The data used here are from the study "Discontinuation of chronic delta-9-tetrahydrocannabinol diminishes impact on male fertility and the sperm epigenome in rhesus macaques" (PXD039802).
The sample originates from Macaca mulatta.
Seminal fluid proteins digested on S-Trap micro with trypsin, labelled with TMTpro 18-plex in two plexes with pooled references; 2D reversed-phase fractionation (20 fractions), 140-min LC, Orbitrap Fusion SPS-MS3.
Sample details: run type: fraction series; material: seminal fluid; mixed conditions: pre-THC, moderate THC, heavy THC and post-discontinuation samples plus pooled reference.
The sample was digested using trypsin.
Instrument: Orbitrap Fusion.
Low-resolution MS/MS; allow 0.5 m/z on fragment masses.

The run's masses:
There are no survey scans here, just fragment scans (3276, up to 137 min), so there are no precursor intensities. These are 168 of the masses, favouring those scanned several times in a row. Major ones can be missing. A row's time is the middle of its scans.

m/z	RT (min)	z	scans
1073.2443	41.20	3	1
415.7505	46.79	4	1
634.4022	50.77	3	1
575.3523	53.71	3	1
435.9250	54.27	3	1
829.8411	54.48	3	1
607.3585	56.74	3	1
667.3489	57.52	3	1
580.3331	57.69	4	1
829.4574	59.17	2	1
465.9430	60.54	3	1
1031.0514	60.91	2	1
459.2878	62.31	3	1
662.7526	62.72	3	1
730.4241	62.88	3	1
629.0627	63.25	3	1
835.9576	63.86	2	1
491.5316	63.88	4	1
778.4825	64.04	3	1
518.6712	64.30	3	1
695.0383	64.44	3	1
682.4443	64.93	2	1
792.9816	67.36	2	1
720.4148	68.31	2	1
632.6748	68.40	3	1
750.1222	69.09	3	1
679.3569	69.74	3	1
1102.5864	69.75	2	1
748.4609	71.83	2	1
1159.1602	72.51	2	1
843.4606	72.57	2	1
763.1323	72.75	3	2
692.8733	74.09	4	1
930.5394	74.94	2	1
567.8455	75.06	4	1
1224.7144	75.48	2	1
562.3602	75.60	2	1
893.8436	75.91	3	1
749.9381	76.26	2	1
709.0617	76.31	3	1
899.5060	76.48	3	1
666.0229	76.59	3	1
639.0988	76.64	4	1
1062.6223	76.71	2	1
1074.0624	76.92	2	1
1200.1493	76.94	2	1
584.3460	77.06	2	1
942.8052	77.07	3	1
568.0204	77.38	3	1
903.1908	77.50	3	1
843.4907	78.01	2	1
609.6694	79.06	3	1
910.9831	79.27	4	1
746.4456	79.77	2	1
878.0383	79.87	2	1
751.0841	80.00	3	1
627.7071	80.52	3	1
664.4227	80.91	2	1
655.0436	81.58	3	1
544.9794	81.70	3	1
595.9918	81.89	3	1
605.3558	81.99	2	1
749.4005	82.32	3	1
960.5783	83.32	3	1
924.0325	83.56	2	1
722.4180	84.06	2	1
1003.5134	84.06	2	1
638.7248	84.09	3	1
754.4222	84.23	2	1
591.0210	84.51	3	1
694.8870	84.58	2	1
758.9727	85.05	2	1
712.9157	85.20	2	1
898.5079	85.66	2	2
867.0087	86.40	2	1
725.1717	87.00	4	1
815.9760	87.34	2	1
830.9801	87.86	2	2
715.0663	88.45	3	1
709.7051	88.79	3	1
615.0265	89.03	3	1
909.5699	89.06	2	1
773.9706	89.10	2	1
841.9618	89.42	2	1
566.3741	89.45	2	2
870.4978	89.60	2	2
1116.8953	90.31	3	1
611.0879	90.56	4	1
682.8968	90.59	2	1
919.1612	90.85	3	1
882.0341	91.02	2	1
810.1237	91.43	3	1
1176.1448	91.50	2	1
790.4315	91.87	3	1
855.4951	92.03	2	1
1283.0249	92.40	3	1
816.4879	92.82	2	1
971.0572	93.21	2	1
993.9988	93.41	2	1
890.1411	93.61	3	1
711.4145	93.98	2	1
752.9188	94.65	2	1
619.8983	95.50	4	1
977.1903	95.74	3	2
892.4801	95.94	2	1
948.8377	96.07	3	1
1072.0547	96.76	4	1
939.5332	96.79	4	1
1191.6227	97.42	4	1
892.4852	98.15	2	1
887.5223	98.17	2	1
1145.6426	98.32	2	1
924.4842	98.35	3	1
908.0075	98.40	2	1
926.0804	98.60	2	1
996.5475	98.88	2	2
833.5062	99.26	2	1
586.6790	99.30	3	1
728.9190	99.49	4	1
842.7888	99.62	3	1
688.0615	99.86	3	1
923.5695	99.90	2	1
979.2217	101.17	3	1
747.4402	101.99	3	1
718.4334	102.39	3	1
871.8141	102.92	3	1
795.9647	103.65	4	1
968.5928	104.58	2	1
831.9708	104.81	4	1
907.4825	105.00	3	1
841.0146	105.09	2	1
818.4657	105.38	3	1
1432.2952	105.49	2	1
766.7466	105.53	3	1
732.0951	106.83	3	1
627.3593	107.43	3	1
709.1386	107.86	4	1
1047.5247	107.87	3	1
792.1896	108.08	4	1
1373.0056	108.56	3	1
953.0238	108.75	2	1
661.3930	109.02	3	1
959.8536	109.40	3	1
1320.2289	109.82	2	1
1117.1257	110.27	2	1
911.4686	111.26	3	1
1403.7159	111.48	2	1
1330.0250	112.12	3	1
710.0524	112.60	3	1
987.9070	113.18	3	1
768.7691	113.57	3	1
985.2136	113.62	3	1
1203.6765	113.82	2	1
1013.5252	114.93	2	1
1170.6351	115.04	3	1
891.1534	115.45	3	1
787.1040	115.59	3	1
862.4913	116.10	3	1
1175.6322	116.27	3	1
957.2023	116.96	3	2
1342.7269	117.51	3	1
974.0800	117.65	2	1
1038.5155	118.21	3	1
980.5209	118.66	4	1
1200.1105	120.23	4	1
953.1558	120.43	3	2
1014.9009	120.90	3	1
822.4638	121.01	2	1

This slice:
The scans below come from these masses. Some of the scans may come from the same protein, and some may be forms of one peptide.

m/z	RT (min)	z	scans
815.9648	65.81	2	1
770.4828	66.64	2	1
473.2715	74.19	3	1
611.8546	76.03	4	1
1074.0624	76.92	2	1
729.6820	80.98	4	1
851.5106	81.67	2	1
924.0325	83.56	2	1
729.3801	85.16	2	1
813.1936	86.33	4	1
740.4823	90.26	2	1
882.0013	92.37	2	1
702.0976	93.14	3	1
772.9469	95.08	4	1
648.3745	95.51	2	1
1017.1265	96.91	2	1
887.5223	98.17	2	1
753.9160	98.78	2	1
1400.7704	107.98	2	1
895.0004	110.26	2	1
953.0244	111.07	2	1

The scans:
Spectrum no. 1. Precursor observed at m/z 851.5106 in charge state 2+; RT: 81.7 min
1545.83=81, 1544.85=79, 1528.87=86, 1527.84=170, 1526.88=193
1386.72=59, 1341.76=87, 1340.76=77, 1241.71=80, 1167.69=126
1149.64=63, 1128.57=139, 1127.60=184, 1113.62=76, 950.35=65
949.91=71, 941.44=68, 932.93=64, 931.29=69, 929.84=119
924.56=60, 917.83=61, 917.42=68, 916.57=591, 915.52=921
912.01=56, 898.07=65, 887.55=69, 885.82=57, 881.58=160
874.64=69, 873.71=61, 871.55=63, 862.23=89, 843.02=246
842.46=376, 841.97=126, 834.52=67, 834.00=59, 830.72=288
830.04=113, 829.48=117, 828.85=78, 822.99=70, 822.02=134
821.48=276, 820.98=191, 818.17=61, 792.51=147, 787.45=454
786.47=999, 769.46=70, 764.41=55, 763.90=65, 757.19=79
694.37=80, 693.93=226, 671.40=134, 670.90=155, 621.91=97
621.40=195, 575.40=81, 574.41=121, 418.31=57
ID: unknown

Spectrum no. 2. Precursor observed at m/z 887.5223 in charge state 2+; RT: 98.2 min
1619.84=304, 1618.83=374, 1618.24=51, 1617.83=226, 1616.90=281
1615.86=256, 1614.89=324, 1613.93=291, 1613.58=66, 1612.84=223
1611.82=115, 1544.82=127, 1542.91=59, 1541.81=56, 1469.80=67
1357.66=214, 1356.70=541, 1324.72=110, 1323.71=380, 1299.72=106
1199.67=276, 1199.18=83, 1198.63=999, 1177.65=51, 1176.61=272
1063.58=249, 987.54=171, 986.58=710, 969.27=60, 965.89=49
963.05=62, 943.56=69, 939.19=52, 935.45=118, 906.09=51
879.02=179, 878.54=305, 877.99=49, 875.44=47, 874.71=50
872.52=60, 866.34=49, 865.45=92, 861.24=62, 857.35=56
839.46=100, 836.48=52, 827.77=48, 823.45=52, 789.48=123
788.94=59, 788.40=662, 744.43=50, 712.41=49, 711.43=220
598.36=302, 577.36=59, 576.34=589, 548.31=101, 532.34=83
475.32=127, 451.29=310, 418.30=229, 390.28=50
ID: [TMTpro]-LGTPDFQLFK[TMTpro]
Reliability: 0.99
Ions assigned: 390.28 = a1 | 418.30 = b1 | 451.29 = y1 | 475.32 = b2 | 548.31 = a3 | 576.34 = b3 | 577.36 = b3 iso1 | 598.36 = y2 | 711.43 = y3 | 712.41 = y3 iso1 | 788.40 = b5 | 839.46 = y4 | 878.54 = parent-H2O++ | 935.45 = b6 | 986.58 = y5 | 987.54 = y5 iso1 | 1063.58 = b7 | 1176.61 = b8 | 1177.65 = b8 iso1 | 1198.63 = y7 | 1299.72 = y8 | 1323.71 = b9 | 1324.72 = b9 iso1 | 1356.70 = y9 | 1357.66 = y9 iso1

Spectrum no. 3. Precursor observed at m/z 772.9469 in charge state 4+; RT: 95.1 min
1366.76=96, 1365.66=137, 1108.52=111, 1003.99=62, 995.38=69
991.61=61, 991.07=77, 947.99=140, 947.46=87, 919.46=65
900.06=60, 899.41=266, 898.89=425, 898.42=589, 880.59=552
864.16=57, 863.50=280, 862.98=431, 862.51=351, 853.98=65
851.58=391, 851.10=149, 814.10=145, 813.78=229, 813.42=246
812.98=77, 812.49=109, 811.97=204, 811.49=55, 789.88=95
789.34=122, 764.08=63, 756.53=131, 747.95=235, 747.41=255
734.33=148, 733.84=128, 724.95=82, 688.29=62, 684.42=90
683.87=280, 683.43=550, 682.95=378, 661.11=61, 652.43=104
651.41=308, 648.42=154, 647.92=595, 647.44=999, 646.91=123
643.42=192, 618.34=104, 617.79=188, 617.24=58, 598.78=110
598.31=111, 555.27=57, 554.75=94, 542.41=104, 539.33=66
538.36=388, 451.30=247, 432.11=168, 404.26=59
ID: [TMTpro]-VFSNGADLSGITEEAPLK[TMTpro]LSK[TMTpro]
Reliability: 0.99
Ions assigned: 404.26 = b1 | 451.30 = y1 | 538.36 = y2 | 539.33 = y2 iso1 | 542.41 = y4++ | 617.79 = b10-H2O++ | 647.44 = y6++ | 651.41 = y3 | 652.43 = y3 iso1 | 661.11 = y13+++ | 683.43 = b11++ | 724.95 = b12-H2O++ | 733.84 = b12++ | 747.41 = y8++ | 811.97 = y9++ or y18-H2O+++ | 862.51 = y10++ | 880.59 = b6 | 898.42 = b15++ | 919.46 = y11++ | 947.99 = y12++ | 991.07 = y13++ | 995.38 = b7 | 1108.52 = b8 | 1365.66 = b11 | 1366.76 = b11 iso1

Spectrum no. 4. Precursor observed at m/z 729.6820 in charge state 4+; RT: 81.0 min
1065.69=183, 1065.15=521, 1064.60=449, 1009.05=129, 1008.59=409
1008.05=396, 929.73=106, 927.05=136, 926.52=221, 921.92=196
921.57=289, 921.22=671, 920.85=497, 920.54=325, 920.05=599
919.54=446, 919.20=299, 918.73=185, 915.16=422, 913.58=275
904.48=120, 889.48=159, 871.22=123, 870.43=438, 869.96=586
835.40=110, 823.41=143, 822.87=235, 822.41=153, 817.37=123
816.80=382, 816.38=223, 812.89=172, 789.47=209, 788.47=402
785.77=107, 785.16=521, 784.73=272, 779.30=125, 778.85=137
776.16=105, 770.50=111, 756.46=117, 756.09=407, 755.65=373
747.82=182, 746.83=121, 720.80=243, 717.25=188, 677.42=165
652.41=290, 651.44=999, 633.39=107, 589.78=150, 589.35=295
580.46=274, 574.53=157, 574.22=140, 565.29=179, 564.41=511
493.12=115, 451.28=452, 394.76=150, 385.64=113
ID: [TMTpro]-LSSLQAGTK[TMTpro]EDLYLHSLK[TMTpro]
Reliability: 0.99
Ions assigned: 394.76 = y4++ | 451.28 = y1 | 564.41 = y2 | 565.29 = y2 iso1 | 589.35 = y7++ | 633.39 = y3-H2O | 651.44 = y3 | 652.41 = y3 iso1 | 677.42 = a4 | 756.09 = b15+++ | 770.50 = y4-H2O | 788.47 = y4 | 789.47 = y4 iso1 | 869.96 = b11++ | 904.48 = b6 | 926.52 = b12++ | 1008.05 = b13++ | 1064.60 = y6

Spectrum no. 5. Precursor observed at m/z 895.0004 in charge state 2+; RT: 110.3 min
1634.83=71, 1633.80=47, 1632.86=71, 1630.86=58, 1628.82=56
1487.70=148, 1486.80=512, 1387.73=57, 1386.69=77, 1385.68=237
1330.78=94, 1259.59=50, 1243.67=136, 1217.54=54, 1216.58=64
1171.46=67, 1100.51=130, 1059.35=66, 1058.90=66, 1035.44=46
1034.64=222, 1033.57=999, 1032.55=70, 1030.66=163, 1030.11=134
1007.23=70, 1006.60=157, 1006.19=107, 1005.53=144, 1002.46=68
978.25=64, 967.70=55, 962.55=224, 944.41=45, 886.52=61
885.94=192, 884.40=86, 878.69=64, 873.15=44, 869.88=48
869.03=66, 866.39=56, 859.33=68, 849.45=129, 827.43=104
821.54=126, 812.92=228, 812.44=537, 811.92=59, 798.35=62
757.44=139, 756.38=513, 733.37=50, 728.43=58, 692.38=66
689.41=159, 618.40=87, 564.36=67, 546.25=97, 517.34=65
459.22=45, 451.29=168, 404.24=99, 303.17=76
ID: [TMTpro]-VTLAC[Carbamidomethyl]LAPLSGVHF
Reliability: 0.99
Ions assigned: 303.17 = y2 | 404.24 = b1 | 459.22 = y4 | 546.25 = y5 | 618.40 = b3 | 689.41 = b4 | 756.38 = y7 | 757.44 = y7 iso1 | 812.44 = b13++ | 821.54 = a5 | 827.43 = y8 | 849.45 = b5 | 885.94 = parent-H2O++ | 944.41 = b6-H2O | 962.55 = b6 | 1005.53 = a7 | 1033.57 = b7 | 1034.64 = b7 iso1 | 1100.51 = y10 | 1171.46 = y11 | 1243.67 = b9 | 1330.78 = b10 | 1385.68 = y13 | 1386.69 = y13 iso1 | 1387.73 = b11 | 1486.80 = b12 | 1487.70 = b12 iso1

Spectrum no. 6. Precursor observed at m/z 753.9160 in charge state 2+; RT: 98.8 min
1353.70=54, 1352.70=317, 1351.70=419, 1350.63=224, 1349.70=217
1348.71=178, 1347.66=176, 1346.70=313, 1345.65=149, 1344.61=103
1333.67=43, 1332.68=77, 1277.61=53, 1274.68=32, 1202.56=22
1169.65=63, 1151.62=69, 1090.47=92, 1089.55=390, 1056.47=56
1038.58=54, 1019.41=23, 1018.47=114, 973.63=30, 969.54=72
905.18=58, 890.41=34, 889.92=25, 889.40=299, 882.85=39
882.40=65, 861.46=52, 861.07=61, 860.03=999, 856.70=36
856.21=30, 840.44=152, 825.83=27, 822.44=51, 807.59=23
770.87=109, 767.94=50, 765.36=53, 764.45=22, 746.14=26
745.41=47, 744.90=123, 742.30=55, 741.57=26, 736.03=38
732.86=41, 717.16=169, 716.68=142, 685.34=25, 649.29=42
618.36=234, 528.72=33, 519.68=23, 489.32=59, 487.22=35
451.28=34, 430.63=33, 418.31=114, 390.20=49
ID: [TMTpro]-LAEFGFSLYR
Reliability: 0.99
Ions assigned: 390.20 = a1 | 418.31 = b1 | 451.28 = y3 | 489.32 = b2 | 618.36 = b3 | 685.34 = y5 | 742.30 = y6 | 744.90 = parent-H2O++ | 765.36 = b4 | 822.44 = b5 | 889.40 = y7 | 969.54 = b6 | 1018.47 = y8 | 1019.41 = y8 iso1 | 1038.58 = b7-H2O | 1056.47 = b7 | 1089.55 = y9 | 1090.47 = y9 iso1 | 1151.62 = b8-H2O | 1169.65 = b8 | 1332.68 = b9 | 1333.67 = b9 iso1

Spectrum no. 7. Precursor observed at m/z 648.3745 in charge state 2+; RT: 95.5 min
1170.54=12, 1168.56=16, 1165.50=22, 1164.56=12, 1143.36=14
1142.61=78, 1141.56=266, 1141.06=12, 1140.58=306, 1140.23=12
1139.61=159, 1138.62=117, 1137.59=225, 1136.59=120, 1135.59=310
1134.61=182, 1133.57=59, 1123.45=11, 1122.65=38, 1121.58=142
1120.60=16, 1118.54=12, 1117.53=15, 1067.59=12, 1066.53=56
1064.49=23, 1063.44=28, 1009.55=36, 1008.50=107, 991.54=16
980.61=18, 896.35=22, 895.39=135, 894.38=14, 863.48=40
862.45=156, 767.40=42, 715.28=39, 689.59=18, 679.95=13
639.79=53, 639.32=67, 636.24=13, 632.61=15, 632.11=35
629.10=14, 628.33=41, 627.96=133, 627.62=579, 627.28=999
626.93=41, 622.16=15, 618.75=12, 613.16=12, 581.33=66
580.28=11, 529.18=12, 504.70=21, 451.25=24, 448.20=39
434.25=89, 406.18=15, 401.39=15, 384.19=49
ID: [TMTpro]-EFWQLLR
Reliability: 0.90
Ions assigned: 384.19 = y3-NH3 | 434.25 = b1 | 581.33 = b2 | 639.32 = parent-H2O++ | 715.28 = y5 | 767.40 = b3 | 862.45 = y6 | 863.48 = y6 iso1 | 895.39 = b4 | 896.35 = b4 iso1 | 1008.50 = b5 | 1009.55 = b5 iso1 | 1121.58 = b6 | 1122.65 = b6 iso1

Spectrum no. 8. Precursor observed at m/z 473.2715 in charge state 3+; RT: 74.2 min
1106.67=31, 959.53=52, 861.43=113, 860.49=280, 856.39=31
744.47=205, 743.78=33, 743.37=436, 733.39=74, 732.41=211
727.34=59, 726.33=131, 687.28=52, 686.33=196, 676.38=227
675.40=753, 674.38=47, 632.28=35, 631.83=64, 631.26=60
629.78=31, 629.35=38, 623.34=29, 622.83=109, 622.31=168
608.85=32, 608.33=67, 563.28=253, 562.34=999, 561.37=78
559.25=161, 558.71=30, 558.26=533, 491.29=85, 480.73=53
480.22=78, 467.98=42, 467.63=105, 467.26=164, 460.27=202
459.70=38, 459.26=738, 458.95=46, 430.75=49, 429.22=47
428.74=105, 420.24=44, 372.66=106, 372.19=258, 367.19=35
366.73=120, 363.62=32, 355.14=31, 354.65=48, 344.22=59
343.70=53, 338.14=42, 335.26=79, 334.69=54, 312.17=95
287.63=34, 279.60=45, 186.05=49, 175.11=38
ID: [TMTpro]-WALGQVFHR
Reliability: 0.99
Ions assigned: 175.11 = y1 | 279.60 = y4++ | 312.17 = y2 | 343.70 = y5++ | 366.73 = b4++ | 372.19 = y6++ | 428.74 = y7++ | 430.75 = b5++ | 459.26 = y3 | 467.26 = parent-H2O+++ | 491.29 = b1 | 558.26 = y4 | 562.34 = b2 | 563.28 = b2 iso1 | 622.31 = b8++ | 675.40 = b3 | 676.38 = b3 iso1 | 686.33 = y5 | 687.28 = y5 iso1 | 726.33 = y6-NH3 | 727.34 = y6-NH3 iso1 | 732.41 = b4 | 733.39 = b4 iso1 | 743.37 = y6 | 856.39 = y7 | 860.49 = b5 | 861.43 = b5 iso1 | 959.53 = b6 | 1106.67 = b7

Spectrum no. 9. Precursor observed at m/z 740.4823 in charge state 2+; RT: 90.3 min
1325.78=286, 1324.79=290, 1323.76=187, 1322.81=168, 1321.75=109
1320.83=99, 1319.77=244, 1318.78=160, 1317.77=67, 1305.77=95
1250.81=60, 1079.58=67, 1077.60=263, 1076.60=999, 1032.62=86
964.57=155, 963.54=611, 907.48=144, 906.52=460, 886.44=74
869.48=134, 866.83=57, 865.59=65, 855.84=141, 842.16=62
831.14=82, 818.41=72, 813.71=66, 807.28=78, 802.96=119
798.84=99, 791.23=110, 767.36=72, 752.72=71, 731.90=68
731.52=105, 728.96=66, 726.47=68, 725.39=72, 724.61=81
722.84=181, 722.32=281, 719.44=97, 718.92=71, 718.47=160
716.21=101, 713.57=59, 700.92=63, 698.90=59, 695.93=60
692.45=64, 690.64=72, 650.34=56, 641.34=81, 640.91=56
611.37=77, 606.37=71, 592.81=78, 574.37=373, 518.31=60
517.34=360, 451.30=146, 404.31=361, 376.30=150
ID: [TMTpro]-VLGPPTPLILR
Reliability: 0.80
Ions assigned: 376.30 = a1 | 404.31 = b1 | 517.34 = b2 | 518.31 = b2 iso1 | 574.37 = b3 | 611.37 = y5 | 731.52 = parent-H2O++ | 869.48 = b6 | 906.52 = y8 | 907.48 = y8 iso1 | 963.54 = y9 | 964.57 = y9 iso1 | 1076.60 = y10 | 1077.60 = y10 iso1 | 1079.58 = b8 | 1305.77 = b10

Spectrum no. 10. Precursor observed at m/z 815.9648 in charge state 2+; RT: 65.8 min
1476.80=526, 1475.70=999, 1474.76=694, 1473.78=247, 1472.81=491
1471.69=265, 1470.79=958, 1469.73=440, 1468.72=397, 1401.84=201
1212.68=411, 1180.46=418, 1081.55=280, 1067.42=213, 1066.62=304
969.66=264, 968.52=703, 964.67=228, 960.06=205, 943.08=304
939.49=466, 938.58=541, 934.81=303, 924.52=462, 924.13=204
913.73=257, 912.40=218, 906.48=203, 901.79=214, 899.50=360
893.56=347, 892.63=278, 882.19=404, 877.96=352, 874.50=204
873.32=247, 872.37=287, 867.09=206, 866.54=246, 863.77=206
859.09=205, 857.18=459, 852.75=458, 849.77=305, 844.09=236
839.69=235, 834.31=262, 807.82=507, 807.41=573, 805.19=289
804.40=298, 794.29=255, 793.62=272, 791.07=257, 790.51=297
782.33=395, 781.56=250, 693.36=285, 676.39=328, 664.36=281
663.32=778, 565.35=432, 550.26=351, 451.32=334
ID: [TMTpro]-NMLFQQNK[TMTpro]
Reliability: 0.99
Ions assigned: 451.32 = y1 | 550.26 = b2 | 565.35 = y2 | 663.32 = b3 | 664.36 = b3 iso1 | 693.36 = y3 | 804.40 = y4-NH3 | 938.58 = b5 | 968.52 = y5 | 969.66 = y5 iso1 | 1066.62 = b6 | 1067.42 = b6 iso1 | 1081.55 = y6 | 1180.46 = b7 | 1212.68 = y7

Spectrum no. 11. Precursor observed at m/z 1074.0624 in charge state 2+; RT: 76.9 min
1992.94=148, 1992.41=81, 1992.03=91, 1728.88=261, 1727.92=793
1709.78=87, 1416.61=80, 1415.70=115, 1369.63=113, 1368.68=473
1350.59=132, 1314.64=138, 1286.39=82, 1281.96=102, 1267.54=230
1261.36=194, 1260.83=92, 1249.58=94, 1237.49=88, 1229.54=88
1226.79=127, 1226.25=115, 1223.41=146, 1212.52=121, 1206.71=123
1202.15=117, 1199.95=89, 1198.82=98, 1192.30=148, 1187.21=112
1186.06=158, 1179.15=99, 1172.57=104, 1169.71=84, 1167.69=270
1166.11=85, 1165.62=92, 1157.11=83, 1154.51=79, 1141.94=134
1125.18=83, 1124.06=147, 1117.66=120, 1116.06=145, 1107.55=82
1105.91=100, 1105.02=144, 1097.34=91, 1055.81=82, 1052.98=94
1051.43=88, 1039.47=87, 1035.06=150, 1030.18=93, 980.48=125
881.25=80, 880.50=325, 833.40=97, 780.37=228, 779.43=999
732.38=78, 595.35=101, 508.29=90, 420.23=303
ID: [TMTpro]-DPSGATFTWTPSSGK[TMTpro]
Reliability: 0.99
Ions assigned: 420.23 = b1 | 508.29 = y2 | 595.35 = y3 | 732.38 = b5 | 779.43 = y5 | 780.37 = y5 iso1 | 833.40 = b6 | 880.50 = y6 | 980.48 = b7 | 1167.69 = y8 | 1249.58 = b9-H2O | 1267.54 = b9 | 1314.64 = y9 | 1350.59 = b10-H2O | 1368.68 = b10 | 1369.63 = b10 iso1 | 1415.70 = y10 | 1416.61 = y10 iso1 | 1727.92 = y14 | 1728.88 = y14 iso1

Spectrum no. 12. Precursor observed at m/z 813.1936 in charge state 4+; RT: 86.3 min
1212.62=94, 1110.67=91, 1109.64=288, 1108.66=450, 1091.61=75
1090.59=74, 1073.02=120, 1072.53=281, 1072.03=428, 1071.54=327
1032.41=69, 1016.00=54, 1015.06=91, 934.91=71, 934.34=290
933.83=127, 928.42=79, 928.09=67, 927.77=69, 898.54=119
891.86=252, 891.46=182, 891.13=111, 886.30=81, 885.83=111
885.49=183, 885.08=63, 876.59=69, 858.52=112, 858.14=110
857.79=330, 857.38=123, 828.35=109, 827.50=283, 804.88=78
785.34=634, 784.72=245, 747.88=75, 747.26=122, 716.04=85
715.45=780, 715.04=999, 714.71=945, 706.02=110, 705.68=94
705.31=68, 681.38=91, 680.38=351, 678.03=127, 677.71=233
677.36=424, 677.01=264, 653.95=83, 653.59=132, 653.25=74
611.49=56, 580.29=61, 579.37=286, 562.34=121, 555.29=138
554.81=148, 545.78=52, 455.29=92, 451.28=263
ID: [TMTpro]-K[TMTpro]GDTFSC[Carbamidomethyl]MVGHEALPLAFTQK[TMTpro]
Reliability: 0.99
Ions assigned: 451.28 = y1 | 455.29 = b3++ | 554.81 = y7++ | 562.34 = y2-NH3 | 579.37 = y2 | 580.29 = y2 iso1 | 611.49 = y8++ | 677.36 = b13+++ | 680.38 = y3 | 681.38 = y3 iso1 | 715.04 = b14+++ | 827.50 = y4 | 828.35 = y4 iso1 | 857.79 = y13++ or b18+++ | 891.46 = b19+++ or b3-H2O | 898.54 = y5 | 1015.06 = b13++ | 1072.03 = b14++ | 1090.59 = y7-H2O | 1091.61 = y7-NH3 | 1108.66 = y7 | 1109.64 = y7 iso1 | 1212.62 = b17++

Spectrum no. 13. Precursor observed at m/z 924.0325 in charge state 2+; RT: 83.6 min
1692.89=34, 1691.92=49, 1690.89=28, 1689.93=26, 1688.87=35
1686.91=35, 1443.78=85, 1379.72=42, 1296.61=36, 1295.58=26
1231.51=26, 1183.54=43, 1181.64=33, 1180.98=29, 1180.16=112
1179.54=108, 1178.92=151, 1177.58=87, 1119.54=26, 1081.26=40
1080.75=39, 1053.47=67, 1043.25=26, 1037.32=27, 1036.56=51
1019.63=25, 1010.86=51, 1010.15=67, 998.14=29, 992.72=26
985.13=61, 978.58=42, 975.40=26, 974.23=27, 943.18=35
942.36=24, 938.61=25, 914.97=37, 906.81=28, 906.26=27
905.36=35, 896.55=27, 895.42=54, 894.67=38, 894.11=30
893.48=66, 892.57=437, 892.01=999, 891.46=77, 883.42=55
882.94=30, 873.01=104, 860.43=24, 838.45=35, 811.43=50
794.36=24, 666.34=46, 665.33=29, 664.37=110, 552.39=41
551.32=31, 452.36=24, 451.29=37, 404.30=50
ID: [TMTpro]-VFLM[Oxidation]IEQNTK[TMTpro]
Reliability: 0.99
Ions assigned: 404.30 = b1 | 451.29 = y1 | 551.32 = b2 | 552.39 = y2 | 664.37 = b3 | 665.33 = b3 iso1 | 666.34 = y3 | 811.43 = b4 | 905.36 = y5-H2O | 914.97 = parent-H2O++ | 1036.56 = y6 | 1053.47 = b6 | 1181.64 = b7 | 1183.54 = y7 | 1295.58 = b8 | 1296.61 = y8 | 1379.72 = b9-NH3 | 1443.78 = y9

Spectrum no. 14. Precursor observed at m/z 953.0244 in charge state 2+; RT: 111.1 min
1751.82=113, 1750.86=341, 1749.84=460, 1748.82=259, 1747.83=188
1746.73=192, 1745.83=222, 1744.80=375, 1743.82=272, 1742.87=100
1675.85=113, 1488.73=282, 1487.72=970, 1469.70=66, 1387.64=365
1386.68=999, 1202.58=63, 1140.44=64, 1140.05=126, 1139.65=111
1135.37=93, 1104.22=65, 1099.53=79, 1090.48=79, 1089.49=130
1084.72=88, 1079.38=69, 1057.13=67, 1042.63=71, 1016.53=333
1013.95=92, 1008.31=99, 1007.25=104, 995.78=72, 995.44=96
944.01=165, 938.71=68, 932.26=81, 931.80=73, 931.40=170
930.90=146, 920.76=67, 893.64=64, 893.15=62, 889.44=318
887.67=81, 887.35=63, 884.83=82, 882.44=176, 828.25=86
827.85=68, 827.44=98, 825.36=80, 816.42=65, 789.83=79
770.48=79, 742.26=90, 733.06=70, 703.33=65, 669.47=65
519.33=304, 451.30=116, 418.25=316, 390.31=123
Compared with scan 6, this peptide measures about 398.22 Da heavier. The peaks in common include that scan's b1, y3, y6, y7 and y9. Moved by the same mass: scan 6's b2 to 887.67 (b6 here), b3 to 1016.53 (b7 here).
ID: [TMTpro]-ITPSLAEFGFSLYR
Reliability: 0.99
Ions assigned: 390.31 = a1 | 418.25 = b1 | 451.30 = y3 | 519.33 = b2 | 703.33 = b4 | 742.26 = y6 | 816.42 = b5 | 887.67 = b6 | 889.44 = y7 | 944.01 = parent-H2O++ | 1016.53 = b7 | 1089.49 = y9 | 1090.48 = y9 iso1 | 1386.68 = y12 | 1387.64 = y12 iso1 | 1469.70 = y13-H2O | 1487.72 = y13 | 1488.73 = y13 iso1

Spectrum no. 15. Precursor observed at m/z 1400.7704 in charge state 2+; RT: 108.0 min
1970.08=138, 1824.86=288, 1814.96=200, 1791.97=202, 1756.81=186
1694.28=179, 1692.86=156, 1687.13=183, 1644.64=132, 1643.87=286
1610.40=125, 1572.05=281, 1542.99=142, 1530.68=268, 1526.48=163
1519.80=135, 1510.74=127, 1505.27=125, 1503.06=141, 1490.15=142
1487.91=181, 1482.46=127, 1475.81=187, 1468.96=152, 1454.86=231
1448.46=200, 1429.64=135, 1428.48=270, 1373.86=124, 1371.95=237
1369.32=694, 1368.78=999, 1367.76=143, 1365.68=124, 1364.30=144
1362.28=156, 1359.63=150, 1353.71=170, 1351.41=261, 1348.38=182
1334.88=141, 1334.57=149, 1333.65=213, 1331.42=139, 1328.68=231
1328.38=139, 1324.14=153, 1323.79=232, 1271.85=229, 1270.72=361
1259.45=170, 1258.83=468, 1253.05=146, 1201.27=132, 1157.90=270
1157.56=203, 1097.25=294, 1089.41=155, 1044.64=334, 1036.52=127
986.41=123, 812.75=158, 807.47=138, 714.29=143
ID: [TMTpro]-ILATGANVILTTGGIDDM[Oxidation]C[Carbamidomethyl]LK[TMTpro]
Reliability: 0.90
Ions assigned: 986.41 = y5 | 1044.64 = b8 | 1157.90 = b9 | 1270.72 = b10 | 1271.85 = b10 iso1 | 1328.68 = y9 | 1353.71 = b11-H2O | 1371.95 = b11 | 1454.86 = b12-H2O | 1530.68 = y11 | 1643.87 = y12 | 1756.81 = y13 | 1814.96 = b16 | 1970.08 = y15

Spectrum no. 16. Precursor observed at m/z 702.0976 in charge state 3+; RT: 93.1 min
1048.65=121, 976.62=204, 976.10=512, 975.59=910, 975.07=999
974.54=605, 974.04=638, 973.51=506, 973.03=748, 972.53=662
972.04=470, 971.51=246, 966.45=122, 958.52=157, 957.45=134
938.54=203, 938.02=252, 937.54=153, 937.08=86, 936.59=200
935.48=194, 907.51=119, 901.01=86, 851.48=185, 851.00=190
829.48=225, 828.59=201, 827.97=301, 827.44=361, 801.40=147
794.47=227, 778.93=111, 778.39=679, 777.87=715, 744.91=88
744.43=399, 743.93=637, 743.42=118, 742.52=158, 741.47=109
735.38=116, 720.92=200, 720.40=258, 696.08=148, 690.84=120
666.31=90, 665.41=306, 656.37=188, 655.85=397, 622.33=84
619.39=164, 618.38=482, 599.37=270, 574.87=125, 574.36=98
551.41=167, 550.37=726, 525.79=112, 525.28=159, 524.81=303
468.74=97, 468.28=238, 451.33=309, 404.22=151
ID: [TMTpro]-VVDK[TMTpro]FLEDVK[TMTpro]
Reliability: 0.99
Ions assigned: 404.22 = b1 | 451.33 = y1 | 550.37 = y2 | 551.41 = y2 iso1 | 599.37 = b5++ | 618.38 = b3 | 619.39 = b3 iso1 | 655.85 = b6++ | 665.41 = y3 | 666.31 = y3 iso1 | 720.40 = b7++ | 743.93 = y7++ | 777.87 = b8++ | 794.47 = y4 | 801.40 = y8++ | 827.44 = b9++ | 851.00 = y9++ | 907.51 = y5

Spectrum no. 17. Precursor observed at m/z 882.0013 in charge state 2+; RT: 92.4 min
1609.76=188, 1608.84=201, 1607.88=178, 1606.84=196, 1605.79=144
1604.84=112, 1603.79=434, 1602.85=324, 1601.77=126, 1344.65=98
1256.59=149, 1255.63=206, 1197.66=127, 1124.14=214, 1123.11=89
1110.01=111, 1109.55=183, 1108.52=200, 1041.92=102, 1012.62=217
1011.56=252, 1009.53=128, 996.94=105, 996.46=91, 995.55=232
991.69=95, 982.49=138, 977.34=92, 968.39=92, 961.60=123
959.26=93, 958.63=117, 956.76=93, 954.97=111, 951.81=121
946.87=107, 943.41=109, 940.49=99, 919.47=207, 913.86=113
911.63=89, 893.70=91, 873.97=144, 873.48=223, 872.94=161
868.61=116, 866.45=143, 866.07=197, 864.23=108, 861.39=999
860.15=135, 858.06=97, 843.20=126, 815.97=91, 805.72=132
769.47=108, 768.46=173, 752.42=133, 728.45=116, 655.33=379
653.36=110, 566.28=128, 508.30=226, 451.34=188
ID: [TMTpro]-NFSVNEIFGK[TMTpro]
Reliability: 0.99
Ions assigned: 451.34 = y1 | 508.30 = y2 | 566.28 = b2 | 653.36 = b3 | 655.33 = y3 | 752.42 = b4 | 768.46 = y4 | 769.47 = y4 iso1 | 866.45 = b5 | 872.94 = parent-H2O++ | 995.55 = b6 | 996.46 = b6 iso1 | 1011.56 = y6 | 1108.52 = b7 | 1197.66 = y8 | 1255.63 = b8 | 1256.59 = b8 iso1 | 1344.65 = y9

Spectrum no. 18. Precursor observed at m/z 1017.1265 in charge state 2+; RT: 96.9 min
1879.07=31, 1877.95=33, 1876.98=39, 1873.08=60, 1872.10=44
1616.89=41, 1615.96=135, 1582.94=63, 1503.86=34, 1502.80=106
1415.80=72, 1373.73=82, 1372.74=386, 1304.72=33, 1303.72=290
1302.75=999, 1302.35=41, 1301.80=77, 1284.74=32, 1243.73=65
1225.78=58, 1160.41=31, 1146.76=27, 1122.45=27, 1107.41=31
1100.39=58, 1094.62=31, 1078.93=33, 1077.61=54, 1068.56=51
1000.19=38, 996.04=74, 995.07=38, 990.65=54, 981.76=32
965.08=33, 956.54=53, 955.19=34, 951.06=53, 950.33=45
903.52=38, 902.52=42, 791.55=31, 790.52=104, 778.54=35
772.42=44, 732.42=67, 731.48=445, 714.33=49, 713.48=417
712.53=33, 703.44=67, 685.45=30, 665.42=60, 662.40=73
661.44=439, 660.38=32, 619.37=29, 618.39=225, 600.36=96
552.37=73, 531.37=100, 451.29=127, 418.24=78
ID: [TMTpro]-ILSIPQSSLEPLK[TMTpro]
Reliability: 0.99
Ions assigned: 418.24 = b1 | 451.29 = y1 | 531.37 = b2 | 600.36 = b3-H2O | 618.39 = b3 | 619.37 = b3 iso1 | 661.44 = y3 | 662.40 = y3 iso1 | 703.44 = a4 | 713.48 = b4-H2O | 714.33 = b4-H2O iso1 | 731.48 = b4 | 732.42 = b4 iso1 | 772.42 = y4-H2O | 790.52 = y4 | 791.55 = y4 iso1 | 903.52 = y5 | 956.54 = b6 | 990.65 = y6 | 1077.61 = y7 | 1225.78 = b9-H2O | 1243.73 = b9 | 1284.74 = y9-H2O | 1302.75 = y9 | 1303.72 = y9 iso1 | 1372.74 = b10 | 1373.73 = b10 iso1 | 1415.80 = y10 | 1502.80 = y11 | 1503.86 = y11 iso1 | 1582.94 = b12 | 1615.96 = y12 | 1616.89 = y12 iso1

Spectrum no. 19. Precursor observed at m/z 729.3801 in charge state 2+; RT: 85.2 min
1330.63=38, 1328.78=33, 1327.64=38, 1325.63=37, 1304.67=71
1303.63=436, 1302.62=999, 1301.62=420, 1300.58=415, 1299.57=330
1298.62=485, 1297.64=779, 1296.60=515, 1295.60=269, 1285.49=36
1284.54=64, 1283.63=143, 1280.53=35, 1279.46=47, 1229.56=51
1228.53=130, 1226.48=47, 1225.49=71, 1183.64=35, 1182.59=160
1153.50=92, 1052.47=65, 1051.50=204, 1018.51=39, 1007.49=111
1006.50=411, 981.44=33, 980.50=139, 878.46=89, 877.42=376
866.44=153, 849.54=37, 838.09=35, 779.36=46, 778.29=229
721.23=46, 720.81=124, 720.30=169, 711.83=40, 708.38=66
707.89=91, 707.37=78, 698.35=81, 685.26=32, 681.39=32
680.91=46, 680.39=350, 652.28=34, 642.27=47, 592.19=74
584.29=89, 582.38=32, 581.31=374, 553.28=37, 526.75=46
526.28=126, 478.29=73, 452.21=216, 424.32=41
ID: [TMTpro]-FEVWNAMTR
Reliability: 0.99
Ions assigned: 424.32 = a1 | 452.21 = b1 | 478.29 = y4 | 553.28 = a2 | 581.31 = b2 | 582.38 = b2 iso1 | 592.19 = y5 | 652.28 = a3 | 680.39 = b3 | 720.30 = parent-H2O++ | 778.29 = y6 | 779.36 = y6 iso1 | 866.44 = b4 | 877.42 = y7 | 878.46 = y7 iso1 | 980.50 = b5 | 981.44 = b5 iso1 | 1006.50 = y8 | 1007.49 = y8 iso1 | 1051.50 = b6 | 1052.47 = b6 iso1 | 1182.59 = b7 | 1183.64 = b7 iso1 | 1283.63 = b8 | 1284.54 = b8 iso1

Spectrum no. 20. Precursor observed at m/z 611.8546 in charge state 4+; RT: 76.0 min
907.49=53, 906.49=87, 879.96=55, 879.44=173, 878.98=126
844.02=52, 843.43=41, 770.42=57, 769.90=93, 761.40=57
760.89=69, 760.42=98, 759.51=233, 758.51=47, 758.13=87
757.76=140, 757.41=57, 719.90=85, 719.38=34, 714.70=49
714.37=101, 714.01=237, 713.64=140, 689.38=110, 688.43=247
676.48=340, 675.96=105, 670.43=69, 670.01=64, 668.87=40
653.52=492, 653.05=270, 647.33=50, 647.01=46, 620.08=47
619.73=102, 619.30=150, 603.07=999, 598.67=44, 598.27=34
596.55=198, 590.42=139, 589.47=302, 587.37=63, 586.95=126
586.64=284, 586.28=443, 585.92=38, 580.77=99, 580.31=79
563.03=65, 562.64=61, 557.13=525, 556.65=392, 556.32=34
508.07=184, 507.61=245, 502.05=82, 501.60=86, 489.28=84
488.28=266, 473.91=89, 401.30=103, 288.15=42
ID: [TMTpro]-K[TMTpro]EPSQGTTTFAVTSILR
Reliability: 0.99
Ions assigned: 288.15 = y2 | 401.30 = y3 | 488.28 = y4 | 489.28 = y4 iso1 | 589.47 = y5 | 590.42 = y5 iso1 | 670.43 = y6-H2O | 688.43 = y6 | 689.38 = y6 iso1 | 719.38 = b8++ | 759.51 = y7 | 760.42 = y7 iso1 | 769.90 = b9++ | 843.43 = b10++ | 879.44 = b11++ | 906.49 = y8 | 907.49 = y8 iso1

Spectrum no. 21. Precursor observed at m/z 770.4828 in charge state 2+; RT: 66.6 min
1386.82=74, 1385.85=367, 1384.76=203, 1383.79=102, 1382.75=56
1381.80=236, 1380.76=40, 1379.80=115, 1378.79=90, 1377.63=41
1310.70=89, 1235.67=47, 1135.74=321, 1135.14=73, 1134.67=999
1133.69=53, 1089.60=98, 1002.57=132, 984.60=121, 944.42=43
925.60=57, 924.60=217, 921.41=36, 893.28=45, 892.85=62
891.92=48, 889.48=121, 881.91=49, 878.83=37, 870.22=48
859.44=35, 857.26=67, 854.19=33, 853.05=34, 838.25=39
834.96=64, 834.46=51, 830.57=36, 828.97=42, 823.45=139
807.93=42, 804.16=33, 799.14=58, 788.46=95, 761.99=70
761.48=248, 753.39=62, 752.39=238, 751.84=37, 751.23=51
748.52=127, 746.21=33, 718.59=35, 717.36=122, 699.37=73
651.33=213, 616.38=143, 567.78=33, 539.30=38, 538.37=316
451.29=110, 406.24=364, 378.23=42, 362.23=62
ID: [TMTpro]-TPLTATISK[TMTpro]
Reliability: 0.99
Ions assigned: 378.23 = a1 | 406.24 = b1 | 451.29 = y1 | 538.37 = y2 | 539.30 = y2 iso1 | 567.78 = y8++ | 616.38 = b3 | 651.33 = y3 | 699.37 = b4-H2O | 717.36 = b4 | 752.39 = y4 | 753.39 = y4 iso1 | 761.48 = parent-H2O++ | 788.46 = b5 | 823.45 = y5 | 889.48 = b6 | 924.60 = y6 | 925.60 = y6 iso1 | 984.60 = b7-H2O | 1002.57 = b7 | 1089.60 = b8 | 1134.67 = y8

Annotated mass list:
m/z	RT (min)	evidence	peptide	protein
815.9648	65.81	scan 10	[TMTpro]-NMLFQQNK[TMTpro]	ACSBG2
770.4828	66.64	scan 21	[TMTpro]-TPLTATISK[TMTpro]	Ig-like domain-containing protein (H9H2V9)
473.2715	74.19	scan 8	[TMTpro]-WALGQVFHR	MGAT1
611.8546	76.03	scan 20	[TMTpro]-K[TMTpro]EPSQGTTTFAVTSILR	Ig-like domain-containing protein (H9H2V9)
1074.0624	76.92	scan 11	[TMTpro]-DPSGATFTWTPSSGK[TMTpro]	Ig-like domain-containing protein (H9H2V9)
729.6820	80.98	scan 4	[TMTpro]-LSSLQAGTK[TMTpro]EDLYLHSLK[TMTpro]	TCN2
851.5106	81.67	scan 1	unknown	-
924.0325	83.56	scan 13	[TMTpro]-VFLM[Oxidation]IEQNTK[TMTpro]	SERPINA1
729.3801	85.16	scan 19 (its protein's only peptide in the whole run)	[TMTpro]-FEVWNAMTR	Epididymal-specific lipocalin-12 (G7NEV7) (rests on one peptide)
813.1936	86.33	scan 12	[TMTpro]-K[TMTpro]GDTFSC[Carbamidomethyl]MVGHEALPLAFTQK[TMTpro]	Ig-like domain-containing protein (H9H2V9)
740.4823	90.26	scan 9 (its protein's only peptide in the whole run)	[TMTpro]-VLGPPTPLILR (uncertain)	CNTN4, if the peptide is right (rests on one peptide)
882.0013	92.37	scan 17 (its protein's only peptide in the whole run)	[TMTpro]-NFSVNEIFGK[TMTpro]	EPHX2 (rests on one peptide)
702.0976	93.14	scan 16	[TMTpro]-VVDK[TMTpro]FLEDVK[TMTpro]	SERPINA1
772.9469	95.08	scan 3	[TMTpro]-VFSNGADLSGITEEAPLK[TMTpro]LSK[TMTpro]	SERPINA1
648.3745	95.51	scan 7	[TMTpro]-EFWQLLR	TCN2
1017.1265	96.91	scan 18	[TMTpro]-ILSIPQSSLEPLK[TMTpro]	ACSBG2
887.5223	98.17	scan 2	[TMTpro]-LGTPDFQLFK[TMTpro]	A1BG
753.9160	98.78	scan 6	[TMTpro]-LAEFGFSLYR	SERPINA1
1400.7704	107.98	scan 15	[TMTpro]-ILATGANVILTTGGIDDM[Oxidation]C[Carbamidomethyl]LK[TMTpro]	TCP1
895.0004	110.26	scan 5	[TMTpro]-VTLAC[Carbamidomethyl]LAPLSGVHF	A1BG
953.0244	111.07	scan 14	[TMTpro]-ITPSLAEFGFSLYR	SERPINA1

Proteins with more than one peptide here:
- Scans 2 and 5: 2 peptides of Alpha-1-B glycoprotein (A1BG, F7FJQ0). These scans cover residues 101-110 and 276-289 of its 549 residues.
- Scans 3, 6, 13, 14 and 16: 5 peptides of Alpha-1-antitrypsin (SERPINA1, F6U0C8). These scans cover residues 90-103, 190-199, 375-395 and 435-444 of its 458 residues.
- Scans 4 and 7: 2 peptides of Transcobalamin-2 (TCN2, F7G1U8). These scans cover residues 60-77 and 393-399 of its 427 residues.
- Scans 10 and 18: 2 peptides of Long-chain-fatty-acid--CoA ligase ACSBG2 (ACSBG2, F6YKP9). These scans cover residues 137-149 and 421-428 of its 637 residues.
- Scans 11, 12, 20 and 21: 4 peptides of Ig-like domain-containing protein (H9H2V9). These scans cover residues 154-168, 213-221, 283-299 and 307-327 of its 404 residues.